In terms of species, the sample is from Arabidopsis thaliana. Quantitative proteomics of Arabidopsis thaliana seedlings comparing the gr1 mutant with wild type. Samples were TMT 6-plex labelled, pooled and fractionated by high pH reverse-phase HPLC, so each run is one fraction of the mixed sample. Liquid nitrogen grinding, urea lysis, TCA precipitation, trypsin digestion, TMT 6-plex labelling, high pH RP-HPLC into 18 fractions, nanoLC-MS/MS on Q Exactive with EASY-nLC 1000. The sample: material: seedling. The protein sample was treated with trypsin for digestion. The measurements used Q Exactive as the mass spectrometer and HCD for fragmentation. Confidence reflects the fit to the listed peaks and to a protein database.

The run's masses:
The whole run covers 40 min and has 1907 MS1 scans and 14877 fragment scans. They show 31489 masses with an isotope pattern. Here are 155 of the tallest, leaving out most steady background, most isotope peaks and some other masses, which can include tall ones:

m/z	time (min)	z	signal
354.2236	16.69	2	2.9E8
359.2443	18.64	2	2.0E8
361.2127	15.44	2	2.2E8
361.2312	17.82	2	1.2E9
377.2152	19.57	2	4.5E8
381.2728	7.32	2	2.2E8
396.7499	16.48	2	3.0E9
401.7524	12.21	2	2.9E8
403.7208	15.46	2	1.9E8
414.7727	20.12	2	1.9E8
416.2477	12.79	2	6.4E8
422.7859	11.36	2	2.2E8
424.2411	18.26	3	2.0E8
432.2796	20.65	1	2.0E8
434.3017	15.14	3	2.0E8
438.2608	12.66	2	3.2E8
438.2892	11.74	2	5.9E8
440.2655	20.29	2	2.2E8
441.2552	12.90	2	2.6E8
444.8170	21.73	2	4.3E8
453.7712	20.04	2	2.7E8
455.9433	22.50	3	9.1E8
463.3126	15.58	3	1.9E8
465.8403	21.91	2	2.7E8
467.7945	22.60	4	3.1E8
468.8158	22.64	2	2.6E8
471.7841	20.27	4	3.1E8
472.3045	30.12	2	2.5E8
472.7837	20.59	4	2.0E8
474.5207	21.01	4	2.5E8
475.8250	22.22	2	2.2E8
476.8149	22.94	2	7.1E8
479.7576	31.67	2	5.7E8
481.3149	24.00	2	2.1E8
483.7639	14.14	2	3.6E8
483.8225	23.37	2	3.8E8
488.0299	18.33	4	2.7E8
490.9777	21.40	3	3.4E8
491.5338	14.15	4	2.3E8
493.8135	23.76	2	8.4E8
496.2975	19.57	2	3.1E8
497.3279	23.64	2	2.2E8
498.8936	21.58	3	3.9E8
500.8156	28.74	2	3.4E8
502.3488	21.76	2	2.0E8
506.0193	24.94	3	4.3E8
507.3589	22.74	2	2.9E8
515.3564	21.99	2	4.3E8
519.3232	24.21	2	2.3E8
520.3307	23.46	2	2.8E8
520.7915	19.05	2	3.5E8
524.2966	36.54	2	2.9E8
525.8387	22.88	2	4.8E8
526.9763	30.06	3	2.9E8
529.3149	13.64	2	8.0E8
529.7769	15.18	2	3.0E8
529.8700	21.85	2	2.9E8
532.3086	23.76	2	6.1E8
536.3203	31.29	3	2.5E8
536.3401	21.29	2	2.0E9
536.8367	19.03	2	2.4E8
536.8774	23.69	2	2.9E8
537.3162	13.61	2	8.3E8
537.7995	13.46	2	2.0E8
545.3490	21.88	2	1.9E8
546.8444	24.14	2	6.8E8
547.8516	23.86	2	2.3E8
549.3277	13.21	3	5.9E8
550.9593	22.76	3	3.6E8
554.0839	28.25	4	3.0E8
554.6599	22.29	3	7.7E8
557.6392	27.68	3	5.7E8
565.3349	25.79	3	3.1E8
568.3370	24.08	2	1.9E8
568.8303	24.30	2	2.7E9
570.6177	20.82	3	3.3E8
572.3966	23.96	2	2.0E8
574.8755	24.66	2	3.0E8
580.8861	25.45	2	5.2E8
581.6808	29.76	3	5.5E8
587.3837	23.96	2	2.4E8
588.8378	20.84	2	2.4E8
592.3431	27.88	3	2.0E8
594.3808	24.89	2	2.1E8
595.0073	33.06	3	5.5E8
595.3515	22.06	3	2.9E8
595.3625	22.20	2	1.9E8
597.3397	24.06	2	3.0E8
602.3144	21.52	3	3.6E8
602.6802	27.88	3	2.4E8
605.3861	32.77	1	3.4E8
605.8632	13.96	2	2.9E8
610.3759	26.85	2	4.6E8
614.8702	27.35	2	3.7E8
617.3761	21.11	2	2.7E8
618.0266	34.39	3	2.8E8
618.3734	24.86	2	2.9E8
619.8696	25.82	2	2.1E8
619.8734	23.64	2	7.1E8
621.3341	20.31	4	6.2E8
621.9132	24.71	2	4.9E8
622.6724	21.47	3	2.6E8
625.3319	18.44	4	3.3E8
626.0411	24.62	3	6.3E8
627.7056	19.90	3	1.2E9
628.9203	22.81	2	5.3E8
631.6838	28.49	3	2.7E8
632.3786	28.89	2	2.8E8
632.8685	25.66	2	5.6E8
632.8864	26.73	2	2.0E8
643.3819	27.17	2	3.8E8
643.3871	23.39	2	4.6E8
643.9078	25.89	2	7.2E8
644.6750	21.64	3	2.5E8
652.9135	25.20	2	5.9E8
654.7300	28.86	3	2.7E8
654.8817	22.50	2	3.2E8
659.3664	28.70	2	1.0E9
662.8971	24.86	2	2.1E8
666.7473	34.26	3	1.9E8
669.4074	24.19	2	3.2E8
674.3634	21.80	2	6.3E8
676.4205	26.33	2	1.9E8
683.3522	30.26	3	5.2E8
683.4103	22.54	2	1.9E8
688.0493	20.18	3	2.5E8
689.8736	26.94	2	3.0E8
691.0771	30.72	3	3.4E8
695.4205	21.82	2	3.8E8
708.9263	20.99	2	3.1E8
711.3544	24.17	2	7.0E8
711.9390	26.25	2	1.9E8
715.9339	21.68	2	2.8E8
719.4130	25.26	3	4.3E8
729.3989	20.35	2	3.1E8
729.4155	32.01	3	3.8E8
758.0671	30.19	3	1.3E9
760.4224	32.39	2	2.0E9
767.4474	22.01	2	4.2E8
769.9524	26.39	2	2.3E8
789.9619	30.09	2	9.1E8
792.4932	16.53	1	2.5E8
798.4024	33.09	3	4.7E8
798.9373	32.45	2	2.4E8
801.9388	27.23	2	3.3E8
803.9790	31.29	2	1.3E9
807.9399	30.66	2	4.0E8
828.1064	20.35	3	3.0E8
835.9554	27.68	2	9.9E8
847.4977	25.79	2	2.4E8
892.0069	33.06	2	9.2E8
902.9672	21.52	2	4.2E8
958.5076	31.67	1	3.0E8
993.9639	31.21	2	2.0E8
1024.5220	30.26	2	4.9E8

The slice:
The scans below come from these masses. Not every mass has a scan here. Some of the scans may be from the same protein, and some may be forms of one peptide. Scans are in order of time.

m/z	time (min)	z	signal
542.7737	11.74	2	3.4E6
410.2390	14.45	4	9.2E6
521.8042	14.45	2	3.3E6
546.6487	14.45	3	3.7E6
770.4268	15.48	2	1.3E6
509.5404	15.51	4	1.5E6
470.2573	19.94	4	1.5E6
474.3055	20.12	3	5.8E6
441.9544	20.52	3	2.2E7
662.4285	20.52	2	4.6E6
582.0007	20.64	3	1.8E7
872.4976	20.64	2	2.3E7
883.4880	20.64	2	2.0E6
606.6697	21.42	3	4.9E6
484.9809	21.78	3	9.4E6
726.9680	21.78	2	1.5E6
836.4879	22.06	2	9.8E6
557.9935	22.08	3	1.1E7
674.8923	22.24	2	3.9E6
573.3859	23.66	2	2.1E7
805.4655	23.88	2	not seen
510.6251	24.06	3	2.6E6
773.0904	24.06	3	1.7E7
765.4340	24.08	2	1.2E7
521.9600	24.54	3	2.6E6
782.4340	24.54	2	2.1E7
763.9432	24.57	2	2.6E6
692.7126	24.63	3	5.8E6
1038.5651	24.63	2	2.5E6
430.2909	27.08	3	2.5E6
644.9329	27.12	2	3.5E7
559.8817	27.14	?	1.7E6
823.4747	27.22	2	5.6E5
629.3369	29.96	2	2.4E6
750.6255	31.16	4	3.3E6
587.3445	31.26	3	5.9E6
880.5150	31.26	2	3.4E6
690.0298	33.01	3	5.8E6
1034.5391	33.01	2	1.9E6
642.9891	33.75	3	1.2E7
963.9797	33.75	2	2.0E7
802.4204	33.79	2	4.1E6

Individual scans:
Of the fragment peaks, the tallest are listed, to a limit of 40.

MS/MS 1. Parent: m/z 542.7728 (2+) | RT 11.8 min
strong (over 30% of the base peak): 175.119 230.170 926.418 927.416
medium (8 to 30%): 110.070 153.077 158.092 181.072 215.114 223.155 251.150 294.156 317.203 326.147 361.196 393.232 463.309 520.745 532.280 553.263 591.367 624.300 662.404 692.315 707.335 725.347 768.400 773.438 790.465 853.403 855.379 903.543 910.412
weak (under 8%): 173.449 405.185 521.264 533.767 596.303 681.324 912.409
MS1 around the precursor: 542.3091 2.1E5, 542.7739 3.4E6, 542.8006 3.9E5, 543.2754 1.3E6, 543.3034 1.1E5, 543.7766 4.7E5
Interpretation: (+229.16)-YC(+57.02)ATQGR (confident)
Source protein: Xyloglucan endotransglucosylase/hydrolase protein 4 (XTH4, Q39099)
Explained peaks: y(1)-NH3 at 158.09, y(1) at 175.12, y(2)-NH3 at 215.11, intact tag at 230.17, b(1) at 393.23, y(5) at 532.28, parent-H2O++ at 533.77, b(2) at 553.26, a(3) at 596.30, b(3) at 624.30, y(6) at 692.32, b(4)-H2O at 707.34, b(4) at 725.35, b(5) at 853.40

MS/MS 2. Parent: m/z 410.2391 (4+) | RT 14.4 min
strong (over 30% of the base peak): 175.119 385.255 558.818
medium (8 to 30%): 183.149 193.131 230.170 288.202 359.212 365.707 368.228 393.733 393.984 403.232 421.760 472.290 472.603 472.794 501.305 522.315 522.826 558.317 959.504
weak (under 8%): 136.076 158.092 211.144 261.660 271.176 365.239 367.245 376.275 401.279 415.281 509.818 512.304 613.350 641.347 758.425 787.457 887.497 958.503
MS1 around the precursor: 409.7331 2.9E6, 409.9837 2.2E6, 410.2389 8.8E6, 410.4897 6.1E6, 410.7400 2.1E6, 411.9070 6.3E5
Interpretation: (+229.16)-ELK(+229.16)DGDHPLR (confident)
Source protein: Eukaryotic translation initiation factor NCBP (NCBP, Q9FK59)
Explained peaks: y(1)-NH3 at 158.09, y(1) at 175.12, int. PL-CO at 183.15, y(3)++ at 193.13, int. PL at 211.14, intact tag at 230.17, y(4)++ at 261.66, y(2)-NH3 at 271.18, y(2) at 288.20, b(1) at 359.21, y(3)-H2O at 367.25, y(3)-NH3 at 368.23, y(3) at 385.26, b(3)++ at 415.28, b(4)++ at 472.79, b(5)++ at 501.31, y(4) at 522.32, b(6)++ at 558.82

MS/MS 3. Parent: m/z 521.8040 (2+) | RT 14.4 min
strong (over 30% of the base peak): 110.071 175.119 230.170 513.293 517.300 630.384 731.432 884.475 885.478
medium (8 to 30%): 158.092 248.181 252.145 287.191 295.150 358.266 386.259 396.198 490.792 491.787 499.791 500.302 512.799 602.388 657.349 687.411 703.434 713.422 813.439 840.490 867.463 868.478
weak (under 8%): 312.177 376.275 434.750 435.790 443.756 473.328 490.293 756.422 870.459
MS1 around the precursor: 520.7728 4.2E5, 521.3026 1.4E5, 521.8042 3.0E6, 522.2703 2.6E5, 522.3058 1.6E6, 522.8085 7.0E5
Interpretation: (+229.16)-GVMLTHR (confident)
Source protein: Long-chain-fatty-acid--[acyl-carrier-protein] ligase AEE15, chloroplastic (AAE15, Q8W471) (or a close relative)
Explained peaks: Imm-H at 110.07, y(1)-NH3 at 158.09, y(1) at 175.12, intact tag at 230.17, b(1) at 287.19, y(2)-NH3 at 295.15, y(2) at 312.18, a(2) at 358.27, b(2) at 386.26, y(3)-NH3 at 396.20, b(6)++ at 434.75, parent-H2O++ at 512.80, parent-NH3++ at 513.29, b(3) at 517.30, a(4) at 602.39, b(4) at 630.38, y(5) at 657.35, a(5) at 703.43, b(5)-H2O at 713.42, b(5) at 731.43, y(6) at 756.42

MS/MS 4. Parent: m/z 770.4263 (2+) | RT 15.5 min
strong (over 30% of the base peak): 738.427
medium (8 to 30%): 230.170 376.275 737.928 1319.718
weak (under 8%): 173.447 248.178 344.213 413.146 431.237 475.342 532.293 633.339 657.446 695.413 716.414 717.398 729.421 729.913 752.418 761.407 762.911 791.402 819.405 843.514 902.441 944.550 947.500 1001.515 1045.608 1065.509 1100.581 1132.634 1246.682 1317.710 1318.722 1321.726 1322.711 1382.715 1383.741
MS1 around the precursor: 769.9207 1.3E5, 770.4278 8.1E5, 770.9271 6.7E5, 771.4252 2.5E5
Interpretation: (+229.16)-NSTTGEM(+15.99)VVK(+229.16) (probable)
Source protein: Eukaryotic peptide chain release factor subunit 1-2 (ERF1-2, Q9LPV8)
Explained peaks: intact tag at 230.17, b(1) at 344.21, y(1) at 376.28, y(2) at 475.34, b(3) at 532.29, b(4) at 633.34, y(4)-CH4SO at 657.45, parent-CH4SO++ at 738.43, b(6) at 819.41, y(6)-CH4SO at 843.51, b(7)-CH4SO at 902.44, y(8)-CH4SO at 1045.61, b(8) at 1065.51, b(9)-CH4SO at 1100.58, y(9)-CH4SO at 1132.63

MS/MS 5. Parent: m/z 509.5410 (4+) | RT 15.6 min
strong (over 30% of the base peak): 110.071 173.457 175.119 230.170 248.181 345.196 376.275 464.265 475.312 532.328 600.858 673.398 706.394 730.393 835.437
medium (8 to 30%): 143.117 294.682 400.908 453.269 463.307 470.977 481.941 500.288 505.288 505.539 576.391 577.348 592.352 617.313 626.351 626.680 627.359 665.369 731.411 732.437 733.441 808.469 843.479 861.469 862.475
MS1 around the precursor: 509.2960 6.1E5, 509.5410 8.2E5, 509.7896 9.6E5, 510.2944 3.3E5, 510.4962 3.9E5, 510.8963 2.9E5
Interpretation: (+229.16)-YAIEEHNK(+229.16)ESK(+229.16) (confident)
Source protein: Cysteine proteinase inhibitor 4 (CYS4, Q84WT8)
Explained peaks: Imm-H at 110.07, intact tag at 230.17, y(1) at 376.28, y(6)+++ at 400.91, y(2) at 463.31, b(2) at 464.27, y(4)++ at 475.31, b(8)+++ at 481.94, parent-NH3++++ at 505.29, parent-NH3++++ M+1 at 505.54, y(5)++ at 532.33, b(3) at 577.35, y(3) at 592.35, y(6)++ at 600.86, y(7)++ at 665.37, b(4) at 706.39, b(5) at 835.44

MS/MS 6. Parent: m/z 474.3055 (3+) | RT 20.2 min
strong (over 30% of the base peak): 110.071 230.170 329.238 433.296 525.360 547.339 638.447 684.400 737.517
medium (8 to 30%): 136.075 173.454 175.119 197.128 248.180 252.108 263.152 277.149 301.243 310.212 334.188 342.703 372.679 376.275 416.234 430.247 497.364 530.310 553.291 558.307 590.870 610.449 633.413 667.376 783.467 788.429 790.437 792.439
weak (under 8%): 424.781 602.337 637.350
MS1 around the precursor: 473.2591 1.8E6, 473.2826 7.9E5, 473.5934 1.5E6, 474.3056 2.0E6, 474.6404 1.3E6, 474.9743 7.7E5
Interpretation: (+229.16)-VPVLVHNGK(+229.16) (confident)
Source protein: Glutathione S-transferase U5 (GSTU5, P46421) (or a close relative)
Explained peaks: Imm-H at 110.07, int. PV at 197.13, intact tag at 230.17, int. HN at 252.11, a(1) at 301.24, int. PVL at 310.21, b(1) at 329.24, y(4)-NH3++ at 334.19, y(4)++ at 342.70, y(1) at 376.28, y(2) at 433.30, a(3) at 497.36, b(3) at 525.36, y(3)-NH3 at 530.31, y(3) at 547.34, a(4) at 610.45, b(4) at 638.45, y(4)-NH3 at 667.38, y(4) at 684.40, b(5) at 737.52, y(5) at 783.47

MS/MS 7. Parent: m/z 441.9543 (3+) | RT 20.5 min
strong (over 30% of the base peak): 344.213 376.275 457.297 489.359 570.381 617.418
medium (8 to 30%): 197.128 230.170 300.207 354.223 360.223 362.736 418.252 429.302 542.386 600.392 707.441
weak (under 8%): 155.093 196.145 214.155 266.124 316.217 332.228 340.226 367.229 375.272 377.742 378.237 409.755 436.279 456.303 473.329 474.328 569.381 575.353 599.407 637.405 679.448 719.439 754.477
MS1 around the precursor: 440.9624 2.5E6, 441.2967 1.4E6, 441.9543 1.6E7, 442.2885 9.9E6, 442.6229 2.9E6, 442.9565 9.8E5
Interpretation: (+229.16)-NLLHQIK(+229.16) (probable); (+229.16)-NLLHQLK(+229.16) (unlikely)
Source protein: Long-chain-fatty-acid--[acyl-carrier-protein] ligase AEE15, chloroplastic (AAE15, Q8W471)
Explained peaks (best match): intact tag at 230.17, int. HQ at 266.12, a(1) at 316.22, b(1) at 344.21, b(4)++ at 354.22, y(1) at 376.28, y(4)++ at 377.74, b(5)++ at 418.25, a(2) at 429.30, parent-NH3+++ at 436.28, b(2) at 457.30, y(2) at 489.36, a(3) at 542.39, b(3) at 570.38, y(3)-H2O at 599.41, y(3)-NH3 at 600.39, y(3) at 617.42, a(4) at 679.45, b(4) at 707.44, y(4) at 754.48

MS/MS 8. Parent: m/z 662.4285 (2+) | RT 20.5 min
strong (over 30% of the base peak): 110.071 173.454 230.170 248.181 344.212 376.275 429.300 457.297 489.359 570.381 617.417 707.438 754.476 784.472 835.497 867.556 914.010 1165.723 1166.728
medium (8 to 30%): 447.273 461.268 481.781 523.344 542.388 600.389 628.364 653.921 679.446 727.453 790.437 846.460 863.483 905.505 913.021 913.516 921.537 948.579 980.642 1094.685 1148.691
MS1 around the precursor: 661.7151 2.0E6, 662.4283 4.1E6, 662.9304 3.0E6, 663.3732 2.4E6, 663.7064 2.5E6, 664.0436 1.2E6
The same neutral mass as scan 7, in a different charge state and at about the same time. Shared peaks include scan 7's b(1), b(2), b(3), b(4), y(1), y(2), y(3) and y(4).
Interpretation: (+229.16)-NLLHQIK(+229.16) (probable); (+229.16)-NLLHQLK(+229.16) (unlikely)
Source protein: Long-chain-fatty-acid--[acyl-carrier-protein] ligase AEE15, chloroplastic (AAE15, Q8W471)
Explained peaks (best match): Imm-H at 110.07, intact tag at 230.17, b(1) at 344.21, y(1) at 376.28, a(2) at 429.30, b(2) at 457.30, y(2) at 489.36, a(3) at 542.39, b(3) at 570.38, y(3)-NH3 at 600.39, y(3) at 617.42, parent-NH3++ at 653.92, a(4) at 679.45, b(4) at 707.44, y(4) at 754.48, b(5) at 835.50, y(5) at 867.56, b(6) at 948.58, y(6) at 980.64

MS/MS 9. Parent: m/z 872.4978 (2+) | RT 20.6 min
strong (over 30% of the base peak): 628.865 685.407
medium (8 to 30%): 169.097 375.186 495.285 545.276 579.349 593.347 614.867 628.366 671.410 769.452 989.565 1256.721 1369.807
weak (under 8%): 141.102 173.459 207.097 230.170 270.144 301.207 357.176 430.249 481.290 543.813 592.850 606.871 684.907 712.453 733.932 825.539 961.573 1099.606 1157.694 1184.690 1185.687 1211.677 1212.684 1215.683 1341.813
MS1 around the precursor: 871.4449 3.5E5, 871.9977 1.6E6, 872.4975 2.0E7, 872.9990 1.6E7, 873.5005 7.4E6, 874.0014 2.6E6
Interpretation: (+229.16)-AEDSK(+229.16)PVAIPATS (confident)
Source protein: 26S proteasome non-ATPase regulatory subunit 7 homolog A (RPN8A, O24412)
Explained peaks: int. PA-CO at 141.10, int. PA at 169.10, y(2) at 207.10, intact tag at 230.17, int. PAT at 270.14, b(1) at 301.21, y(4)-H2O at 357.18, y(4) at 375.19, b(2) at 430.25, b(6)++ at 543.81, b(3) at 545.28, b(7)++ at 593.35, b(8)++ at 628.87, b(9)++ at 685.41, b(10)++ at 733.93, b(11)++ at 769.45, a(5) at 961.57, b(5) at 989.57, a(7) at 1157.69, b(7) at 1185.69, b(8) at 1256.72, a(9) at 1341.81, b(9) at 1369.81

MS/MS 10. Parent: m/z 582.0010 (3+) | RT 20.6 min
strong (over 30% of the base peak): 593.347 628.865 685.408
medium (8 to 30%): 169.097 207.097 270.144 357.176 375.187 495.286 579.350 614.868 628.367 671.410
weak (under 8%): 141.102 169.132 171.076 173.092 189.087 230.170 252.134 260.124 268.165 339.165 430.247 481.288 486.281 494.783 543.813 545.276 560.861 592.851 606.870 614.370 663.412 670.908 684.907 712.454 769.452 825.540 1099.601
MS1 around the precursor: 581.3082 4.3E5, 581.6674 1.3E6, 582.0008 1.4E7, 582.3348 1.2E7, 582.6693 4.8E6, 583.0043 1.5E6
Same neutral mass as scan 9, at another charge and at about the same time. Shared peaks include scan 9's b(3), b(6)++, b(7)++, b(8)++, b(9)++, b(11)++, y(2) and y(4).
Interpretation: (+229.16)-AEDSK(+229.16)PVAIPATS (confident)
Source protein: 26S proteasome non-ATPase regulatory subunit 7 homolog A (RPN8A, O24412)
Explained peaks: int. PA-CO at 141.10, int. PA at 169.10, int. AT at 173.09, y(2)-H2O at 189.09, y(2) at 207.10, intact tag at 230.17, int. PAT-H2O at 252.13, y(3)-H2O at 260.12, int. PVA at 268.17, int. PAT at 270.14, y(4)-H2O at 357.18, y(4) at 375.19, b(2) at 430.25, b(5)-H2O++ at 486.28, b(5)++ at 495.29, b(6)++ at 543.81, b(3) at 545.28, b(7)++ at 593.35, b(8)++ at 628.87, b(9)++ at 685.41, b(11)++ at 769.45

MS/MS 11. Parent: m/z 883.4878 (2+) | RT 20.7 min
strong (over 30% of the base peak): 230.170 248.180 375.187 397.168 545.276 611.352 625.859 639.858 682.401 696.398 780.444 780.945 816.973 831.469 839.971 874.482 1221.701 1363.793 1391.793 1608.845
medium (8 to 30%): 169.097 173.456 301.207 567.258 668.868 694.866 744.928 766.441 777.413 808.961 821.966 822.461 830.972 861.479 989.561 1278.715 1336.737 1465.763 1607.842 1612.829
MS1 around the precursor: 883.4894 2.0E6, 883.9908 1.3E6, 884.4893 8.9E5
Interpretation: no confident match

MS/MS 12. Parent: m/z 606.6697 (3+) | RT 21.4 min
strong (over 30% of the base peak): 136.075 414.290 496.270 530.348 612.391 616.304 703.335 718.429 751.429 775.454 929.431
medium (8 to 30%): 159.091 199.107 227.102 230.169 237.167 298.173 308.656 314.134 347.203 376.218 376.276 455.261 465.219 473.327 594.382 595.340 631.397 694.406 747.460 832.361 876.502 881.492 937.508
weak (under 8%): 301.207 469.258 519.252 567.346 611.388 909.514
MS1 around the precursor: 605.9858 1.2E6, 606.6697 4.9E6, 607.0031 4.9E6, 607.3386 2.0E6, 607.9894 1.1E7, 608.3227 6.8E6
Interpretation: (+229.16)-EHVVGWYSTGPK(+229.16) (confident)
Source protein: 26S proteasome non-ATPase regulatory subunit 7 homolog A (RPN8A, O24412)
Explained peaks: Imm-Y at 136.08, Imm-W at 159.09, intact tag at 230.17, y(2)++ at 237.17, b(3)++ at 298.17, b(5)++ at 376.22, y(1) at 376.28, b(6)++ at 469.26, y(2) at 473.33, b(2) at 496.27, y(3) at 530.35, a(3) at 567.35, b(3) at 595.34, y(4) at 631.40, b(4) at 694.41, y(5) at 718.43, b(5) at 751.43, y(6) at 881.49, a(6) at 909.51, b(6) at 937.51

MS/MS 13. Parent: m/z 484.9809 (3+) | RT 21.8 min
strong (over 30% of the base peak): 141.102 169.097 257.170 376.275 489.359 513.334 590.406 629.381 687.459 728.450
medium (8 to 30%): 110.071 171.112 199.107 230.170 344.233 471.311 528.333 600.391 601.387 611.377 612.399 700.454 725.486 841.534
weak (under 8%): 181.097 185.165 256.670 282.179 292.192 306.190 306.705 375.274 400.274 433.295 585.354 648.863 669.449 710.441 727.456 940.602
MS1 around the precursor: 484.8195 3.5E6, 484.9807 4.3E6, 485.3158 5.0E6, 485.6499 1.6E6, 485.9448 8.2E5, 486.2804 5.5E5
Interpretation: (+229.16)-GLAGTVLVHK(+229.16) (confident)
Source protein: Glutamate decarboxylase (AT9943_LOCUS11328, A0A7G2ER20)
Explained peaks: Imm-H at 110.07, intact tag at 230.17, y(2)++ at 257.17, y(3)++ at 306.71, y(1) at 376.28, b(2) at 400.27, b(3) at 471.31, y(2) at 513.33, b(4) at 528.33, a(5) at 601.39, y(3) at 612.40, b(5) at 629.38, a(6) at 700.45, b(6)-H2O at 710.44, y(4) at 725.49, b(6) at 728.45, b(7) at 841.53, b(8) at 940.60

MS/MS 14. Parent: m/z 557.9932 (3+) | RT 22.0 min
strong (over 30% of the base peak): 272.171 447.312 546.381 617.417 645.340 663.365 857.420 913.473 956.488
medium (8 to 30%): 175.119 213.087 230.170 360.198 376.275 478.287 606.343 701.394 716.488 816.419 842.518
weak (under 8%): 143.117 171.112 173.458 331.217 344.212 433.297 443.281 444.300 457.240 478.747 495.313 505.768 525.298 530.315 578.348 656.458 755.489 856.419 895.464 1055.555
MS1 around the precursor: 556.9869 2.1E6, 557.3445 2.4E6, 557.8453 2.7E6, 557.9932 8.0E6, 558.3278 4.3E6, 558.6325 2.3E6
Interpretation: (+229.16)-NVSDPDVVAVAK(+229.16) (confident)
Source protein: Cysteine proteinase inhibitor 4 (CYS4, Q84WT8)
Explained peaks: int. VA-CO at 143.12, int. VA at 171.11, int. DP at 213.09, intact tag at 230.17, b(1) at 344.21, y(1) at 376.28, b(2) at 443.28, y(2) at 447.31, b(3) at 530.32, y(3) at 546.38, y(10)-H2O++ at 606.34, y(4) at 617.42, b(4) at 645.34, y(5) at 716.49, b(6) at 857.42, b(7) at 956.49, b(8) at 1055.56

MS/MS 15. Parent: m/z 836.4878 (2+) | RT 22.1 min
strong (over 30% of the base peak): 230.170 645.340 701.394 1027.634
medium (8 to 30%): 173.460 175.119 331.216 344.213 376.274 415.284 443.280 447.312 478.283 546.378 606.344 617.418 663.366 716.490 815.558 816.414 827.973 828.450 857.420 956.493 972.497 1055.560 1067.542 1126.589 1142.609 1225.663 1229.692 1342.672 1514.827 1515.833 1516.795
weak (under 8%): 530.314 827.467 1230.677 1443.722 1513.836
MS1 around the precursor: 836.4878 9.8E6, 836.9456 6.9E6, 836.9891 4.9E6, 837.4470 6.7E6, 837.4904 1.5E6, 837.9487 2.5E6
Same neutral mass as scan 14, at another charge and at about the same time. The peaks in common include scan 14's b(6), b(7), b(8), y(1), y(2), y(3), y(4) and y(5).
Interpretation: (+229.16)-NVSDPDVVAVAK(+229.16) (confident)
Source protein: Cysteine proteinase inhibitor 4 (CYS4, Q84WT8)
Explained peaks: intact tag at 230.17, b(1) at 344.21, y(1) at 376.27, a(2) at 415.28, b(2) at 443.28, y(2) at 447.31, b(3) at 530.31, y(3) at 546.38, y(10)-H2O++ at 606.34, y(4) at 617.42, b(4) at 645.34, y(5) at 716.49, y(6) at 815.56, parent-NH3++ at 827.97, b(6) at 857.42, b(7) at 956.49, y(8) at 1027.63, b(8) at 1055.56, b(9) at 1126.59, b(10) at 1225.66, y(10) at 1229.69

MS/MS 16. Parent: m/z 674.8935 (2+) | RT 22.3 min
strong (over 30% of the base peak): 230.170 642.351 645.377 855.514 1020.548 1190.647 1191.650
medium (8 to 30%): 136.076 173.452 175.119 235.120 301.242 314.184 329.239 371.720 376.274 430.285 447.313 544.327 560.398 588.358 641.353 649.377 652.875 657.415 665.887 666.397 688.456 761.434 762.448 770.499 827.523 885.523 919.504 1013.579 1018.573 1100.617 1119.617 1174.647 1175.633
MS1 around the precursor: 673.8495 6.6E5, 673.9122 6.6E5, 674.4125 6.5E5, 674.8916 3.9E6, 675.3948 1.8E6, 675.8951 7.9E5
Interpretation: (+229.16)-VTGTGPLYVGR (confident)
Source protein: Probable pectinesterase 68 (PME68, Q8LPF3)
Explained peaks: Imm-Y at 136.08, y(1) at 175.12, intact tag at 230.17, a(1) at 301.24, y(3)-NH3 at 314.18, b(1) at 329.24, b(2) at 430.29, b(4) at 588.36, b(5) at 645.38, parent-H2O++ at 665.89, y(7) at 761.43, a(7) at 827.52, b(7) at 855.51, y(9) at 919.50, b(8) at 1018.57, y(10) at 1020.55
Probable second peptide in the scan: (+229.16)-NVTILDQSPHQLAK(+229.16), 3+, precursor 674.73. Ions: y(1) at 376.27, y(2) at 447.31, b(3) at 544.33, y(3) at 560.40, b(4) at 657.42, y(4) at 688.46, b(5) at 770.50, b(6) at 885.52, b(7) at 1013.58, b(8) at 1100.62

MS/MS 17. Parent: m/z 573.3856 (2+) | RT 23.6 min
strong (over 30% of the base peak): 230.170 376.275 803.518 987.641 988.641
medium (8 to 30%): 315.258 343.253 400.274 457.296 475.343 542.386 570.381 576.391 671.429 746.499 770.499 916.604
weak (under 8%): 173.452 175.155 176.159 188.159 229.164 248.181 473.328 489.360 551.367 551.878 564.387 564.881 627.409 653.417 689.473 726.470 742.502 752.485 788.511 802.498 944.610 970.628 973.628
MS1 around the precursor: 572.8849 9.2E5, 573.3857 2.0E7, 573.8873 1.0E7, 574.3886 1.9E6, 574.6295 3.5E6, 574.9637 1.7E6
Interpretation: (+229.16)-LGGITVK(+229.16) (confident)
Source protein: GST N-terminal domain-containing protein (Q8LAP7)
Explained peaks: intact tag at 230.17, a(1) at 315.26, b(1) at 343.25, y(1) at 376.28, b(2) at 400.27, b(3) at 457.30, y(2) at 475.34, a(4) at 542.39, parent-H2O++ at 564.39, b(4) at 570.38, y(3) at 576.39, b(5)-H2O at 653.42, b(5) at 671.43, y(4) at 689.47, a(6) at 742.50, y(5) at 746.50, b(6)-H2O at 752.49, b(6) at 770.50, y(6) at 803.52

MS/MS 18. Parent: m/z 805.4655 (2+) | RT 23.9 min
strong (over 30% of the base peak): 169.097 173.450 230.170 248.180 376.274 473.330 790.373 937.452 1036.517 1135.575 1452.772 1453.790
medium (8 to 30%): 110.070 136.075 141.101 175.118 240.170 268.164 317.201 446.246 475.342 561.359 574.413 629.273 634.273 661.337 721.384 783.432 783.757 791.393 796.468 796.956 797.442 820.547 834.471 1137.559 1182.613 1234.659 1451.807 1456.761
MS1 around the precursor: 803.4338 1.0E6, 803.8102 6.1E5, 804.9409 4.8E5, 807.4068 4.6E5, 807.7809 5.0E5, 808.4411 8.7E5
Interpretation: (+229.16)-SESQEFVVVK(+229.16) (confident)
Source protein: Pentatricopeptide repeat-containing protein At5g28460 (At5g28460, Q9LKU8)
Explained peaks: intact tag at 230.17, b(1) at 317.20, y(1) at 376.27, b(2) at 446.25, y(2) at 475.34, y(3) at 574.41, b(4) at 661.34, b(5) at 790.37, parent-H2O++ at 796.47, parent-NH3++ at 796.96, y(5) at 820.55, b(6) at 937.45, b(7) at 1036.52, b(8) at 1135.58, b(9) at 1234.66

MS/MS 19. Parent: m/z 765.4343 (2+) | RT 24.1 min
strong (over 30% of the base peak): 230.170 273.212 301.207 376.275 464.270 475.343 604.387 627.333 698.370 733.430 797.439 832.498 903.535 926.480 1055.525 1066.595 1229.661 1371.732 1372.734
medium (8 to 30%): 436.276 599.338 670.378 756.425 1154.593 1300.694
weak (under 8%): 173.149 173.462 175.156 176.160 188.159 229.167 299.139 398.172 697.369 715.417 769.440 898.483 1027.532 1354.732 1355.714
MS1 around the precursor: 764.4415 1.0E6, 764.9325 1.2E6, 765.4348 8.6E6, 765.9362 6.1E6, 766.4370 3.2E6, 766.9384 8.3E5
Interpretation: (+229.16)-AYYAVEEVK(+229.16) (confident)
Source protein: 26S proteasome non-ATPase regulatory subunit 7 homolog A (RPN8A, O24412) (or a close relative)
Explained peaks: intact tag at 230.17, a(1) at 273.21, b(1) at 301.21, y(1) at 376.28, int. YYA at 398.17, a(2) at 436.28, b(2) at 464.27, y(2) at 475.34, a(3) at 599.34, y(3) at 604.39, b(3) at 627.33, a(4) at 670.38, b(4) at 698.37, y(4)-H2O at 715.42, y(4) at 733.43, parent-H2O++ at 756.43, a(5) at 769.44, b(5) at 797.44, y(5) at 832.50, a(6) at 898.48, y(6) at 903.54, b(6) at 926.48, a(7) at 1027.53, b(7) at 1055.53, y(7) at 1066.60, b(8) at 1154.59, y(8) at 1229.66

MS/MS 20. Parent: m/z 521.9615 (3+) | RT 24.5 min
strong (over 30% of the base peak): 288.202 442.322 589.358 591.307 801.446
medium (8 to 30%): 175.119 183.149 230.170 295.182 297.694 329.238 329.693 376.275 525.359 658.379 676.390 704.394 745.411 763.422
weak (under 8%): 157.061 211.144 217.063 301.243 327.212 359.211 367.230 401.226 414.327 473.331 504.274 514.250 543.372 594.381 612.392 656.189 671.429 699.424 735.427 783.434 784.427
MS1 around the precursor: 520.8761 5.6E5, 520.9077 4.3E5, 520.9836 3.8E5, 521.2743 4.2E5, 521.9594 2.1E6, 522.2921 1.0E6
Interpretation: (+229.16)-VIM(+15.99)SSPLSTDLR (probable)
Source protein: Large ribosomal subunit protein uL24z (RPL26A, P51414)
Explained peaks: y(1) at 175.12, int. PL-CO at 183.15, int. PL at 211.14, intact tag at 230.17, y(2) at 288.20, a(1) at 301.24, b(1) at 329.24, y(7)++ at 401.23, a(2) at 414.33, b(2) at 442.32, y(4) at 504.27, int. PLSTD at 514.25, b(3)-CH4SO at 525.36, b(3) at 589.36, y(5) at 591.31, b(4)-CH4SO at 612.39, b(4)-H2O at 658.38, b(4) at 676.39, b(5)-CH4SO at 699.42, y(6) at 704.39, a(5) at 735.43, b(5)-H2O at 745.41, b(5) at 763.42, y(7)-H2O at 783.43, y(7) at 801.45

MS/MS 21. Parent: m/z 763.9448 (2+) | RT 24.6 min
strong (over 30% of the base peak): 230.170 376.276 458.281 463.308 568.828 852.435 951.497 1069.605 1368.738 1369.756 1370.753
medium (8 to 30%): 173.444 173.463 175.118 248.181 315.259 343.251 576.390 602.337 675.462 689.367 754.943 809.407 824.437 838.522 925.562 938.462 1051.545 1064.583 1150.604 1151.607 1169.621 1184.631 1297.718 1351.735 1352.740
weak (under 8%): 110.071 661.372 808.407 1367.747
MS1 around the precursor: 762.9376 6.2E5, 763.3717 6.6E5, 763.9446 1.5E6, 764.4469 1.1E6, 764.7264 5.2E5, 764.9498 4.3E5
Interpretation: (+229.16)-LDGSSYVISK(+229.16) (confident)
Source protein: Presequence protease 2, chloroplastic/mitochondrial (PREP2, Q8VY06)
Explained peaks: intact tag at 230.17, a(1) at 315.26, b(1) at 343.25, y(1) at 376.28, b(2) at 458.28, y(2) at 463.31, y(3) at 576.39, b(4) at 602.34, a(5) at 661.37, y(4) at 675.46, b(5) at 689.37, parent-H2O++ at 754.94, a(6) at 824.44, y(5) at 838.52, b(6) at 852.44, y(6) at 925.56, b(7) at 951.50, b(8) at 1064.58, y(8) at 1069.61, b(9) at 1151.61, y(9) at 1184.63

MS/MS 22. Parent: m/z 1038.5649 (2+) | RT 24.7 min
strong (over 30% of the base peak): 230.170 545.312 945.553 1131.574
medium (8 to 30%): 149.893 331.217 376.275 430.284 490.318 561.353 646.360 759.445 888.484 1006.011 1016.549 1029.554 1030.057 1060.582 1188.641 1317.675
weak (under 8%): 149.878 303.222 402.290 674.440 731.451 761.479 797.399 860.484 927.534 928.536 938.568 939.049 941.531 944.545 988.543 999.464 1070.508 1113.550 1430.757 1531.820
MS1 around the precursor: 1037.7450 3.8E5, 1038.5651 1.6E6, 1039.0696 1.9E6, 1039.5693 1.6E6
Interpretation: (+229.16)-TVDTLEGADPSSLANK(+229.16) (confident)
Source protein: Monothiol glutaredoxin-S17 (GRXS17, Q9ZPH2)
Explained peaks: intact tag at 230.17, a(1) at 303.22, b(1) at 331.22, y(1) at 376.28, a(2) at 402.29, b(2) at 430.28, y(2) at 490.32, b(3) at 545.31, y(3) at 561.35, b(4) at 646.36, y(4) at 674.44, a(5) at 731.45, b(5) at 759.45, y(5) at 761.48, b(6) at 888.48, y(7)-H2O at 927.53, y(7)-NH3 at 928.54, y(7) at 945.55, a(8) at 988.54, b(8) at 1016.55, parent-H2O++ at 1029.55, parent-NH3++ at 1030.06, y(8) at 1060.58, b(9)-H2O at 1113.55, b(9) at 1131.57, y(10) at 1188.64, y(11) at 1317.68, y(12) at 1430.76, y(13) at 1531.82

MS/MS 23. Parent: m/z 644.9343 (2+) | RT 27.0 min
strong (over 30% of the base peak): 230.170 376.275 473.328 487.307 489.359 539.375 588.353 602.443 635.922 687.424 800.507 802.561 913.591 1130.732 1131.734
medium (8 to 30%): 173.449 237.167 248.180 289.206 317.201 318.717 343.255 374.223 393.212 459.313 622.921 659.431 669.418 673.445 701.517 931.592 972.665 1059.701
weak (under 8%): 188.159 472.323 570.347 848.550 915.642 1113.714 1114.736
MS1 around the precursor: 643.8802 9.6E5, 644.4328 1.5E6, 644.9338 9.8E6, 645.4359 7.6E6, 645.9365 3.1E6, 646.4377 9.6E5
Interpretation: (+229.16)-SGITVILK(+229.16) (confident)
Source protein: Glucose-1-phosphate adenylyltransferase large subunit 1, chloroplastic (ADG2, P55229)
Explained peaks: intact tag at 230.17, a(1) at 289.21, b(1) at 317.20, b(2) at 374.22, y(1) at 376.28, a(3) at 459.31, b(3) at 487.31, y(2) at 489.36, b(4)-H2O at 570.35, b(4) at 588.35, y(3) at 602.44, parent-H2O++ at 635.92, a(5) at 659.43, b(5)-H2O at 669.42, b(5) at 687.42, y(4) at 701.52, b(6) at 800.51, y(5) at 802.56, b(7) at 913.59, y(6) at 915.64, y(7) at 972.67

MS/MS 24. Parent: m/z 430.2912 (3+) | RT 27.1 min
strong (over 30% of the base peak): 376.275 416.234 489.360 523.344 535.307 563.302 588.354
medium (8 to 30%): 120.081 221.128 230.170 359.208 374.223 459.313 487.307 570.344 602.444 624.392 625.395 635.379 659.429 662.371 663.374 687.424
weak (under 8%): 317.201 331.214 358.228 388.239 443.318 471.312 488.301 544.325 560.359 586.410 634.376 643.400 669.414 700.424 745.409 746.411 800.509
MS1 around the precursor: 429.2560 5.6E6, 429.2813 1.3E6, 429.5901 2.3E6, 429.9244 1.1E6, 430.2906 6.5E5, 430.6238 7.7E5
The same neutral mass as scan 23, in a different charge state and at about the same time. Recurring here: that scan's b(2), b(3), b(4), b(5), b(6), y(1), y(2) and y(3).
Interpretation: (+229.16)-SGITVILK(+229.16) (confident)
Source protein: Glucose-1-phosphate adenylyltransferase large subunit 1, chloroplastic (ADG2, P55229)
Explained peaks: intact tag at 230.17, b(1) at 317.20, b(2) at 374.22, y(1) at 376.28, a(3) at 459.31, b(3) at 487.31, y(2) at 489.36, a(4) at 560.36, b(4)-H2O at 570.34, b(4) at 588.35, y(3) at 602.44, a(5) at 659.43, b(5)-H2O at 669.41, b(5) at 687.42, b(6) at 800.51

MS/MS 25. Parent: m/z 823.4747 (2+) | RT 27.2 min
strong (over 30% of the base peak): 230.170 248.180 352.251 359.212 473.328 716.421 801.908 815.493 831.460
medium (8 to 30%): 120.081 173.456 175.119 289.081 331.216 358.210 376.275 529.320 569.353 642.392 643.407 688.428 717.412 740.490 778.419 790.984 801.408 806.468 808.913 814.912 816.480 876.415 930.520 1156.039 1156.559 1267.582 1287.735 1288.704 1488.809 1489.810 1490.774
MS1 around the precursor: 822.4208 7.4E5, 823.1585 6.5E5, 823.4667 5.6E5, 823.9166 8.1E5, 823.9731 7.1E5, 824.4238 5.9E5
Interpretation: (+229.16)-EPLFVPC(+57.02)TPK(+229.16) (confident)
Source protein: Bifunctional protein FolD 3, chloroplastic (FOLD3, O65269) (or a close relative)
Explained peaks: Imm-F at 120.08, intact tag at 230.17, a(1) at 331.22, int. PLF at 358.21, b(1) at 359.21, y(1) at 376.28, y(2) at 473.33, b(3) at 569.35, a(4) at 688.43, b(4) at 716.42, b(5) at 815.49, y(5) at 831.46, y(6) at 930.52, y(9) at 1287.74

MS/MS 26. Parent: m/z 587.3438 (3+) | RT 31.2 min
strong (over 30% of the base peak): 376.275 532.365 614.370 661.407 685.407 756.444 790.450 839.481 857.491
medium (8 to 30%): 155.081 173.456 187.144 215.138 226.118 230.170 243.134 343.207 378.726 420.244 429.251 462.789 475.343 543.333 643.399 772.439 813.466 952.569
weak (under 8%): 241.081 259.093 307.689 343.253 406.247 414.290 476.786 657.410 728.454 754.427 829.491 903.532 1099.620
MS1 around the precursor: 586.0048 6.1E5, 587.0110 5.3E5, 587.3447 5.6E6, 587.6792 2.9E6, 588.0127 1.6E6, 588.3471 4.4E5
Interpretation: (+229.16)-LAEAAATLEEGVK(+229.16) (confident)
Source protein: MICOS complex subunit MIC60, mitochondrial (MIC60, Q9ASV5)
Explained peaks: int. TL-CO at 187.14, int. TL at 215.14, intact tag at 230.17, int. EE-H2O at 241.08, int. LE at 243.13, int. EE at 259.09, b(1) at 343.25, y(1) at 376.28, b(2) at 414.29, y(2) at 475.34, y(3) at 532.37, b(3) at 543.33, b(4) at 614.37, y(4)-H2O at 643.40, a(5) at 657.41, y(4) at 661.41, b(5) at 685.41, b(6) at 756.44, y(5)-H2O at 772.44, y(5) at 790.45, a(7) at 829.49, b(7)-H2O at 839.48, b(7) at 857.49, y(6) at 903.53, b(8)-H2O at 952.57, b(9) at 1099.62

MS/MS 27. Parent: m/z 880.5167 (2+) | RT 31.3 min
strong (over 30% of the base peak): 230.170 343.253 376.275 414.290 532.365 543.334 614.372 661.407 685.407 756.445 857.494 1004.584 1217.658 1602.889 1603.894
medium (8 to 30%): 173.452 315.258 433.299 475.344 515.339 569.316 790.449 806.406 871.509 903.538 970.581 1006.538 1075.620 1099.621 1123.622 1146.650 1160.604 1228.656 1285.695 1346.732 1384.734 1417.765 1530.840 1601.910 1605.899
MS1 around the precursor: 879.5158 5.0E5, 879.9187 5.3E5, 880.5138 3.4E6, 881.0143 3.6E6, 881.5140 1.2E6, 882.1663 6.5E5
Same neutral mass as scan 26, in a different charge state and at about the same time. Shared peaks include scan 26's b(7), b(9), y(1), y(2), y(3), y(4), y(5) and y(6).
Interpretation: (+229.16)-LAEAAATLEEGVK(+229.16) (confident)
Source protein: MICOS complex subunit MIC60, mitochondrial (MIC60, Q9ASV5)
Explained peaks: intact tag at 230.17, a(1) at 315.26, b(1) at 343.25, y(1) at 376.28, b(2) at 414.29, y(2) at 475.34, a(3) at 515.34, y(3) at 532.37, b(3) at 543.33, b(4) at 614.37, y(4) at 661.41, b(5) at 685.41, b(6) at 756.45, y(5) at 790.45, b(7) at 857.49, parent-H2O++ at 871.51, y(6) at 903.54, b(8) at 970.58, y(7) at 1004.58, y(8) at 1075.62, b(9) at 1099.62, y(9) at 1146.65, b(10) at 1228.66, b(11) at 1285.70, y(11) at 1346.73, b(12) at 1384.73, y(12) at 1417.77

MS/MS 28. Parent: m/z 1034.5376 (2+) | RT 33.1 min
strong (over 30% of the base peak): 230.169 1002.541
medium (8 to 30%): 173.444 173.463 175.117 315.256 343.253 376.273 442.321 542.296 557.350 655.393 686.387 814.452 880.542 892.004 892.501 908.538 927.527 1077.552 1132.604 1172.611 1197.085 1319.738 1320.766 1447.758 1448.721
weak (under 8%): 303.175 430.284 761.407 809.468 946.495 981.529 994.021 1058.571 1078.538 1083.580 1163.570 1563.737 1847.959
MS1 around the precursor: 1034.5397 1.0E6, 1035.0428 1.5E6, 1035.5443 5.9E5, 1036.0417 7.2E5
Interpretation: (+229.16)-LVDEQIMNVGFISM(+15.99)AR (confident)
Source protein: Glutathione S-transferase U5 (GSTU5, P46421)
Explained peaks: y(1) at 175.12, intact tag at 230.17, a(1) at 315.26, b(1) at 343.25, b(2) at 442.32, b(3) at 557.35, b(4) at 686.39, b(5) at 814.45, b(6) at 927.53, parent-CH4SO++ at 1002.54, b(7) at 1058.57, y(10)-CH4SO at 1077.55, b(8) at 1172.61

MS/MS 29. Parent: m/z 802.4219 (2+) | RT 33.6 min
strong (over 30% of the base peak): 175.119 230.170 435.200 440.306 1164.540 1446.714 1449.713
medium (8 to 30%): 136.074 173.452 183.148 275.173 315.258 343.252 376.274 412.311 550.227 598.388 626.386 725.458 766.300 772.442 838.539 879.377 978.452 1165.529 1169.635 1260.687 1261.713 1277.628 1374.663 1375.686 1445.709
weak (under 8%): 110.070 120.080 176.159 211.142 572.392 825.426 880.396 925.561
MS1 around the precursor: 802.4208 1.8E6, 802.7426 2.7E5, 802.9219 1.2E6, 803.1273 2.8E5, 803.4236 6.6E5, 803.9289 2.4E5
Interpretation: (+229.16)-PIWVISEDMER (probable); (+229.16)-PLWLVSEDMER (unlikely)
Source protein: Chloroplastic ATP-dependent Clp protease proteolytic subunit 1 (clpP1, P56772)
Explained peaks (best match): y(1) at 175.12, intact tag at 230.17, a(2) at 412.31, y(3) at 435.20, b(2) at 440.31, y(4) at 550.23, a(3) at 598.39, b(3) at 626.39, b(4) at 725.46, y(6) at 766.30, b(5) at 838.54, y(7) at 879.38, b(6) at 925.56, y(8) at 978.45, y(9) at 1164.54, b(8) at 1169.64, y(10) at 1277.63

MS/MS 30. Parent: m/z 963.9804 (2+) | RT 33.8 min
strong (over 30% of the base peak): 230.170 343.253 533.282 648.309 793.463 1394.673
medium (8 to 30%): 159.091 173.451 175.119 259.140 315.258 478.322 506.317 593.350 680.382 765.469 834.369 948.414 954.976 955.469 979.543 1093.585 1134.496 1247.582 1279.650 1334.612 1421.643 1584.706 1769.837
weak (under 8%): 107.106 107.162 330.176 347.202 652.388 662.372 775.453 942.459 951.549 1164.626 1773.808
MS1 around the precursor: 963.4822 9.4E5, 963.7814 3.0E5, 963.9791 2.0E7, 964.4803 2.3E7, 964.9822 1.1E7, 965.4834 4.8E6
Interpretation: (+229.16)-LYSSLWNADDWATR (likely); (+229.16)-IYSSLWNADDWATR (unlikely)
Source protein: Xyloglucan endotransglucosylase/hydrolase protein 4 (XTH4, Q39099) (or a close relative)
Explained peaks (best match): Imm-W at 159.09, y(1) at 175.12, intact tag at 230.17, y(2)-NH3 at 259.14, a(1) at 315.26, y(3)-NH3 at 330.18, b(1) at 343.25, y(3) at 347.20, a(2) at 478.32, b(2) at 506.32, y(4) at 533.28, b(3) at 593.35, y(5) at 648.31, a(4) at 652.39, b(4)-H2O at 662.37, b(4) at 680.38, a(5) at 765.47, b(5)-H2O at 775.45, b(5) at 793.46, y(7) at 834.37, y(8) at 948.41, a(6) at 951.55, parent-H2O++ at 954.98, parent-NH3++ at 955.47, b(6) at 979.54, b(7) at 1093.59, y(9) at 1134.50, b(8) at 1164.63, y(10) at 1247.58, b(9) at 1279.65, y(11) at 1334.61, b(10) at 1394.67, y(12) at 1421.64, y(13) at 1584.71

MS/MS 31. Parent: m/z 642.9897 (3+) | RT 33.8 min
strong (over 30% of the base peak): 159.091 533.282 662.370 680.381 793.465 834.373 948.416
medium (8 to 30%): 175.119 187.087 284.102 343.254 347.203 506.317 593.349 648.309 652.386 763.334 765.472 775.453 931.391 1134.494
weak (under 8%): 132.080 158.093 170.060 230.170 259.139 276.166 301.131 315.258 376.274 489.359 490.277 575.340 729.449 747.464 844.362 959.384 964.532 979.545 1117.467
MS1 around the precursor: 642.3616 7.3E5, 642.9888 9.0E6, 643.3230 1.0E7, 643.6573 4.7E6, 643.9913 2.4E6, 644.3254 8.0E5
Interpretation: (+229.16)-LYSSLWNADDWATR (likely); (+229.16)-IYSSLWNADDWATR (unlikely)
Source protein: Xyloglucan endotransglucosylase/hydrolase protein 4 (XTH4, Q39099) (or a close relative)
Explained peaks (best match): y(1)-NH3 at 158.09, Imm-W at 159.09, y(1) at 175.12, intact tag at 230.17, y(2)-NH3 at 259.14, y(2) at 276.17, int. WN at 301.13, a(1) at 315.26, b(1) at 343.25, y(3) at 347.20, b(2) at 506.32, y(4) at 533.28, b(3)-H2O at 575.34, b(3) at 593.35, y(5) at 648.31, a(4) at 652.39, b(4)-H2O at 662.37, b(4) at 680.38, y(6) at 763.33, a(5) at 765.47, b(5)-H2O at 775.45, b(5) at 793.47, y(7) at 834.37, y(8)-NH3 at 931.39, y(8) at 948.42, b(6) at 979.55, y(9)-NH3 at 1117.47, y(9) at 1134.49

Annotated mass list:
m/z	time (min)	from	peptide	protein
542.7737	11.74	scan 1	(+229.16)-YC(+57.02)ATQGR	XTH4
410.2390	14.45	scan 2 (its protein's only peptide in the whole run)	(+229.16)-ELK(+229.16)DGDHPLR	NCBP (rests on one peptide)
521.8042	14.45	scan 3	(+229.16)-GVMLTHR	AAE15 (or a close relative)
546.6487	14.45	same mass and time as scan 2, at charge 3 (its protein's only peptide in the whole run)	(+229.16)-ELK(+229.16)DGDHPLR	NCBP (rests on one peptide)
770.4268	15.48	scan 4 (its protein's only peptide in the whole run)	(+229.16)-NSTTGEM(+15.99)VVK(+229.16)	ERF1-2 (rests on one peptide)
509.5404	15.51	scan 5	(+229.16)-YAIEEHNK(+229.16)ESK(+229.16)	CYS4
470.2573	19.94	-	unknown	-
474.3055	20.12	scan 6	(+229.16)-VPVLVHNGK(+229.16)	GSTU5 (or a close relative)
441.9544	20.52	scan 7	(+229.16)-NLLHQIK(+229.16)	AAE15
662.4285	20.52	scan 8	(+229.16)-NLLHQIK(+229.16)	AAE15
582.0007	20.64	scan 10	(+229.16)-AEDSK(+229.16)PVAIPATS	RPN8A
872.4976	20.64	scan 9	(+229.16)-AEDSK(+229.16)PVAIPATS	RPN8A
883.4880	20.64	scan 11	unknown	-
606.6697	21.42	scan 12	(+229.16)-EHVVGWYSTGPK(+229.16)	RPN8A
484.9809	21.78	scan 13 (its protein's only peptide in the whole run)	(+229.16)-GLAGTVLVHK(+229.16)	Glutamate decarboxylase (A0A7G2ER20) (rests on one peptide)
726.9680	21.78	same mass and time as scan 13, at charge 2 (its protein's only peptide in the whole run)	(+229.16)-GLAGTVLVHK(+229.16)	Glutamate decarboxylase (A0A7G2ER20) (rests on one peptide)
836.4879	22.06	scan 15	(+229.16)-NVSDPDVVAVAK(+229.16)	CYS4
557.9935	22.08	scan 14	(+229.16)-NVSDPDVVAVAK(+229.16)	CYS4
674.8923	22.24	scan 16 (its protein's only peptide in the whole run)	(+229.16)-VTGTGPLYVGR	PME68 (rests on one peptide)
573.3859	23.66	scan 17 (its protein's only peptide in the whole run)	(+229.16)-LGGITVK(+229.16)	GST N-terminal domain-containing protein (Q8LAP7) (rests on one peptide)
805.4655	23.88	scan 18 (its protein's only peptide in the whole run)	(+229.16)-SESQEFVVVK(+229.16)	At5g28460 (rests on one peptide)
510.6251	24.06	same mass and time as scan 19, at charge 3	(+229.16)-AYYAVEEVK(+229.16)	RPN8A (or a close relative)
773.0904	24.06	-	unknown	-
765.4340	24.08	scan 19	(+229.16)-AYYAVEEVK(+229.16)	RPN8A (or a close relative)
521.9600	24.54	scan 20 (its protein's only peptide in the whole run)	(+229.16)-VIM(+15.99)SSPLSTDLR	RPL26A (rests on one peptide)
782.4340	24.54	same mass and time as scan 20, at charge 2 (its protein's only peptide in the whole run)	(+229.16)-VIM(+15.99)SSPLSTDLR	RPL26A (rests on one peptide)
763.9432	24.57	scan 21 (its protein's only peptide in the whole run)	(+229.16)-LDGSSYVISK(+229.16)	PREP2 (rests on one peptide)
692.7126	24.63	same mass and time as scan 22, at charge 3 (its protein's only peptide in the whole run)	(+229.16)-TVDTLEGADPSSLANK(+229.16)	GRXS17 (rests on one peptide)
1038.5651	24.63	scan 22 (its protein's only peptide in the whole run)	(+229.16)-TVDTLEGADPSSLANK(+229.16)	GRXS17 (rests on one peptide)
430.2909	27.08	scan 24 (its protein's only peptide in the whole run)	(+229.16)-SGITVILK(+229.16)	ADG2 (rests on one peptide)
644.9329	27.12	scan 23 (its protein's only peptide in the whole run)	(+229.16)-SGITVILK(+229.16)	ADG2 (rests on one peptide)
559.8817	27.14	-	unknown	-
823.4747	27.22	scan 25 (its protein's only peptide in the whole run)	(+229.16)-EPLFVPC(+57.02)TPK(+229.16)	FOLD3 (or a close relative) (rests on one peptide)
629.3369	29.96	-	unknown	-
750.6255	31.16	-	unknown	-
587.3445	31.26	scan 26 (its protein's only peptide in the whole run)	(+229.16)-LAEAAATLEEGVK(+229.16)	MIC60 (rests on one peptide)
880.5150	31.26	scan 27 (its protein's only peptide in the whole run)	(+229.16)-LAEAAATLEEGVK(+229.16)	MIC60 (rests on one peptide)
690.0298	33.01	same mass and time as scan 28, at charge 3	(+229.16)-LVDEQIMNVGFISM(+15.99)AR	GSTU5
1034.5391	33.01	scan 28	(+229.16)-LVDEQIMNVGFISM(+15.99)AR	GSTU5
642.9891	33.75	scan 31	(+229.16)-LYSSLWNADDWATR (I or L uncertain)	XTH4 (or a close relative)
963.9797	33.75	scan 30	(+229.16)-LYSSLWNADDWATR (I or L uncertain)	XTH4 (or a close relative)
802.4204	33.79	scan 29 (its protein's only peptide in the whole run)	(+229.16)-PIWVISEDMER	clpP1 (rests on one peptide)

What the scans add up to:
- Scans 1, 30 and 31: 2 peptides of Xyloglucan endotransglucosylase/hydrolase protein 4 (XTH4, Q39099). These scans cover residues 193-206 and 239-245 of its 296 residues. 1 of the peptides could also come from a close relative.
- Scans 3, 7 and 8: 2 peptides of Long-chain-fatty-acid--[acyl-carrier-protein] ligase AEE15, chloroplastic (AAE15, Q8W471). These scans cover residues 296-309 of its 727 residues. 1 of the peptides could also come from a close relative.
- Scans 5, 14 and 15: 2 peptides of Cysteine proteinase inhibitor 4 (CYS4, Q84WT8). These scans cover residues 37-59 of its 117 residues.
- Scans 6 and 28: 2 peptides of Glutathione S-transferase U5 (GSTU5, P46421). These scans cover residues 56-64 and 102-117 of its 224 residues. 1 of the peptides could also come from a close relative.
- Scans 9, 10, 12 and 19: 3 peptides of 26S proteasome non-ATPase regulatory subunit 7 homolog A (RPN8A, O24412). These scans cover residues 96-107, 144-152 and 296-308 of its 308 residues. 1 of the peptides could also come from a close relative.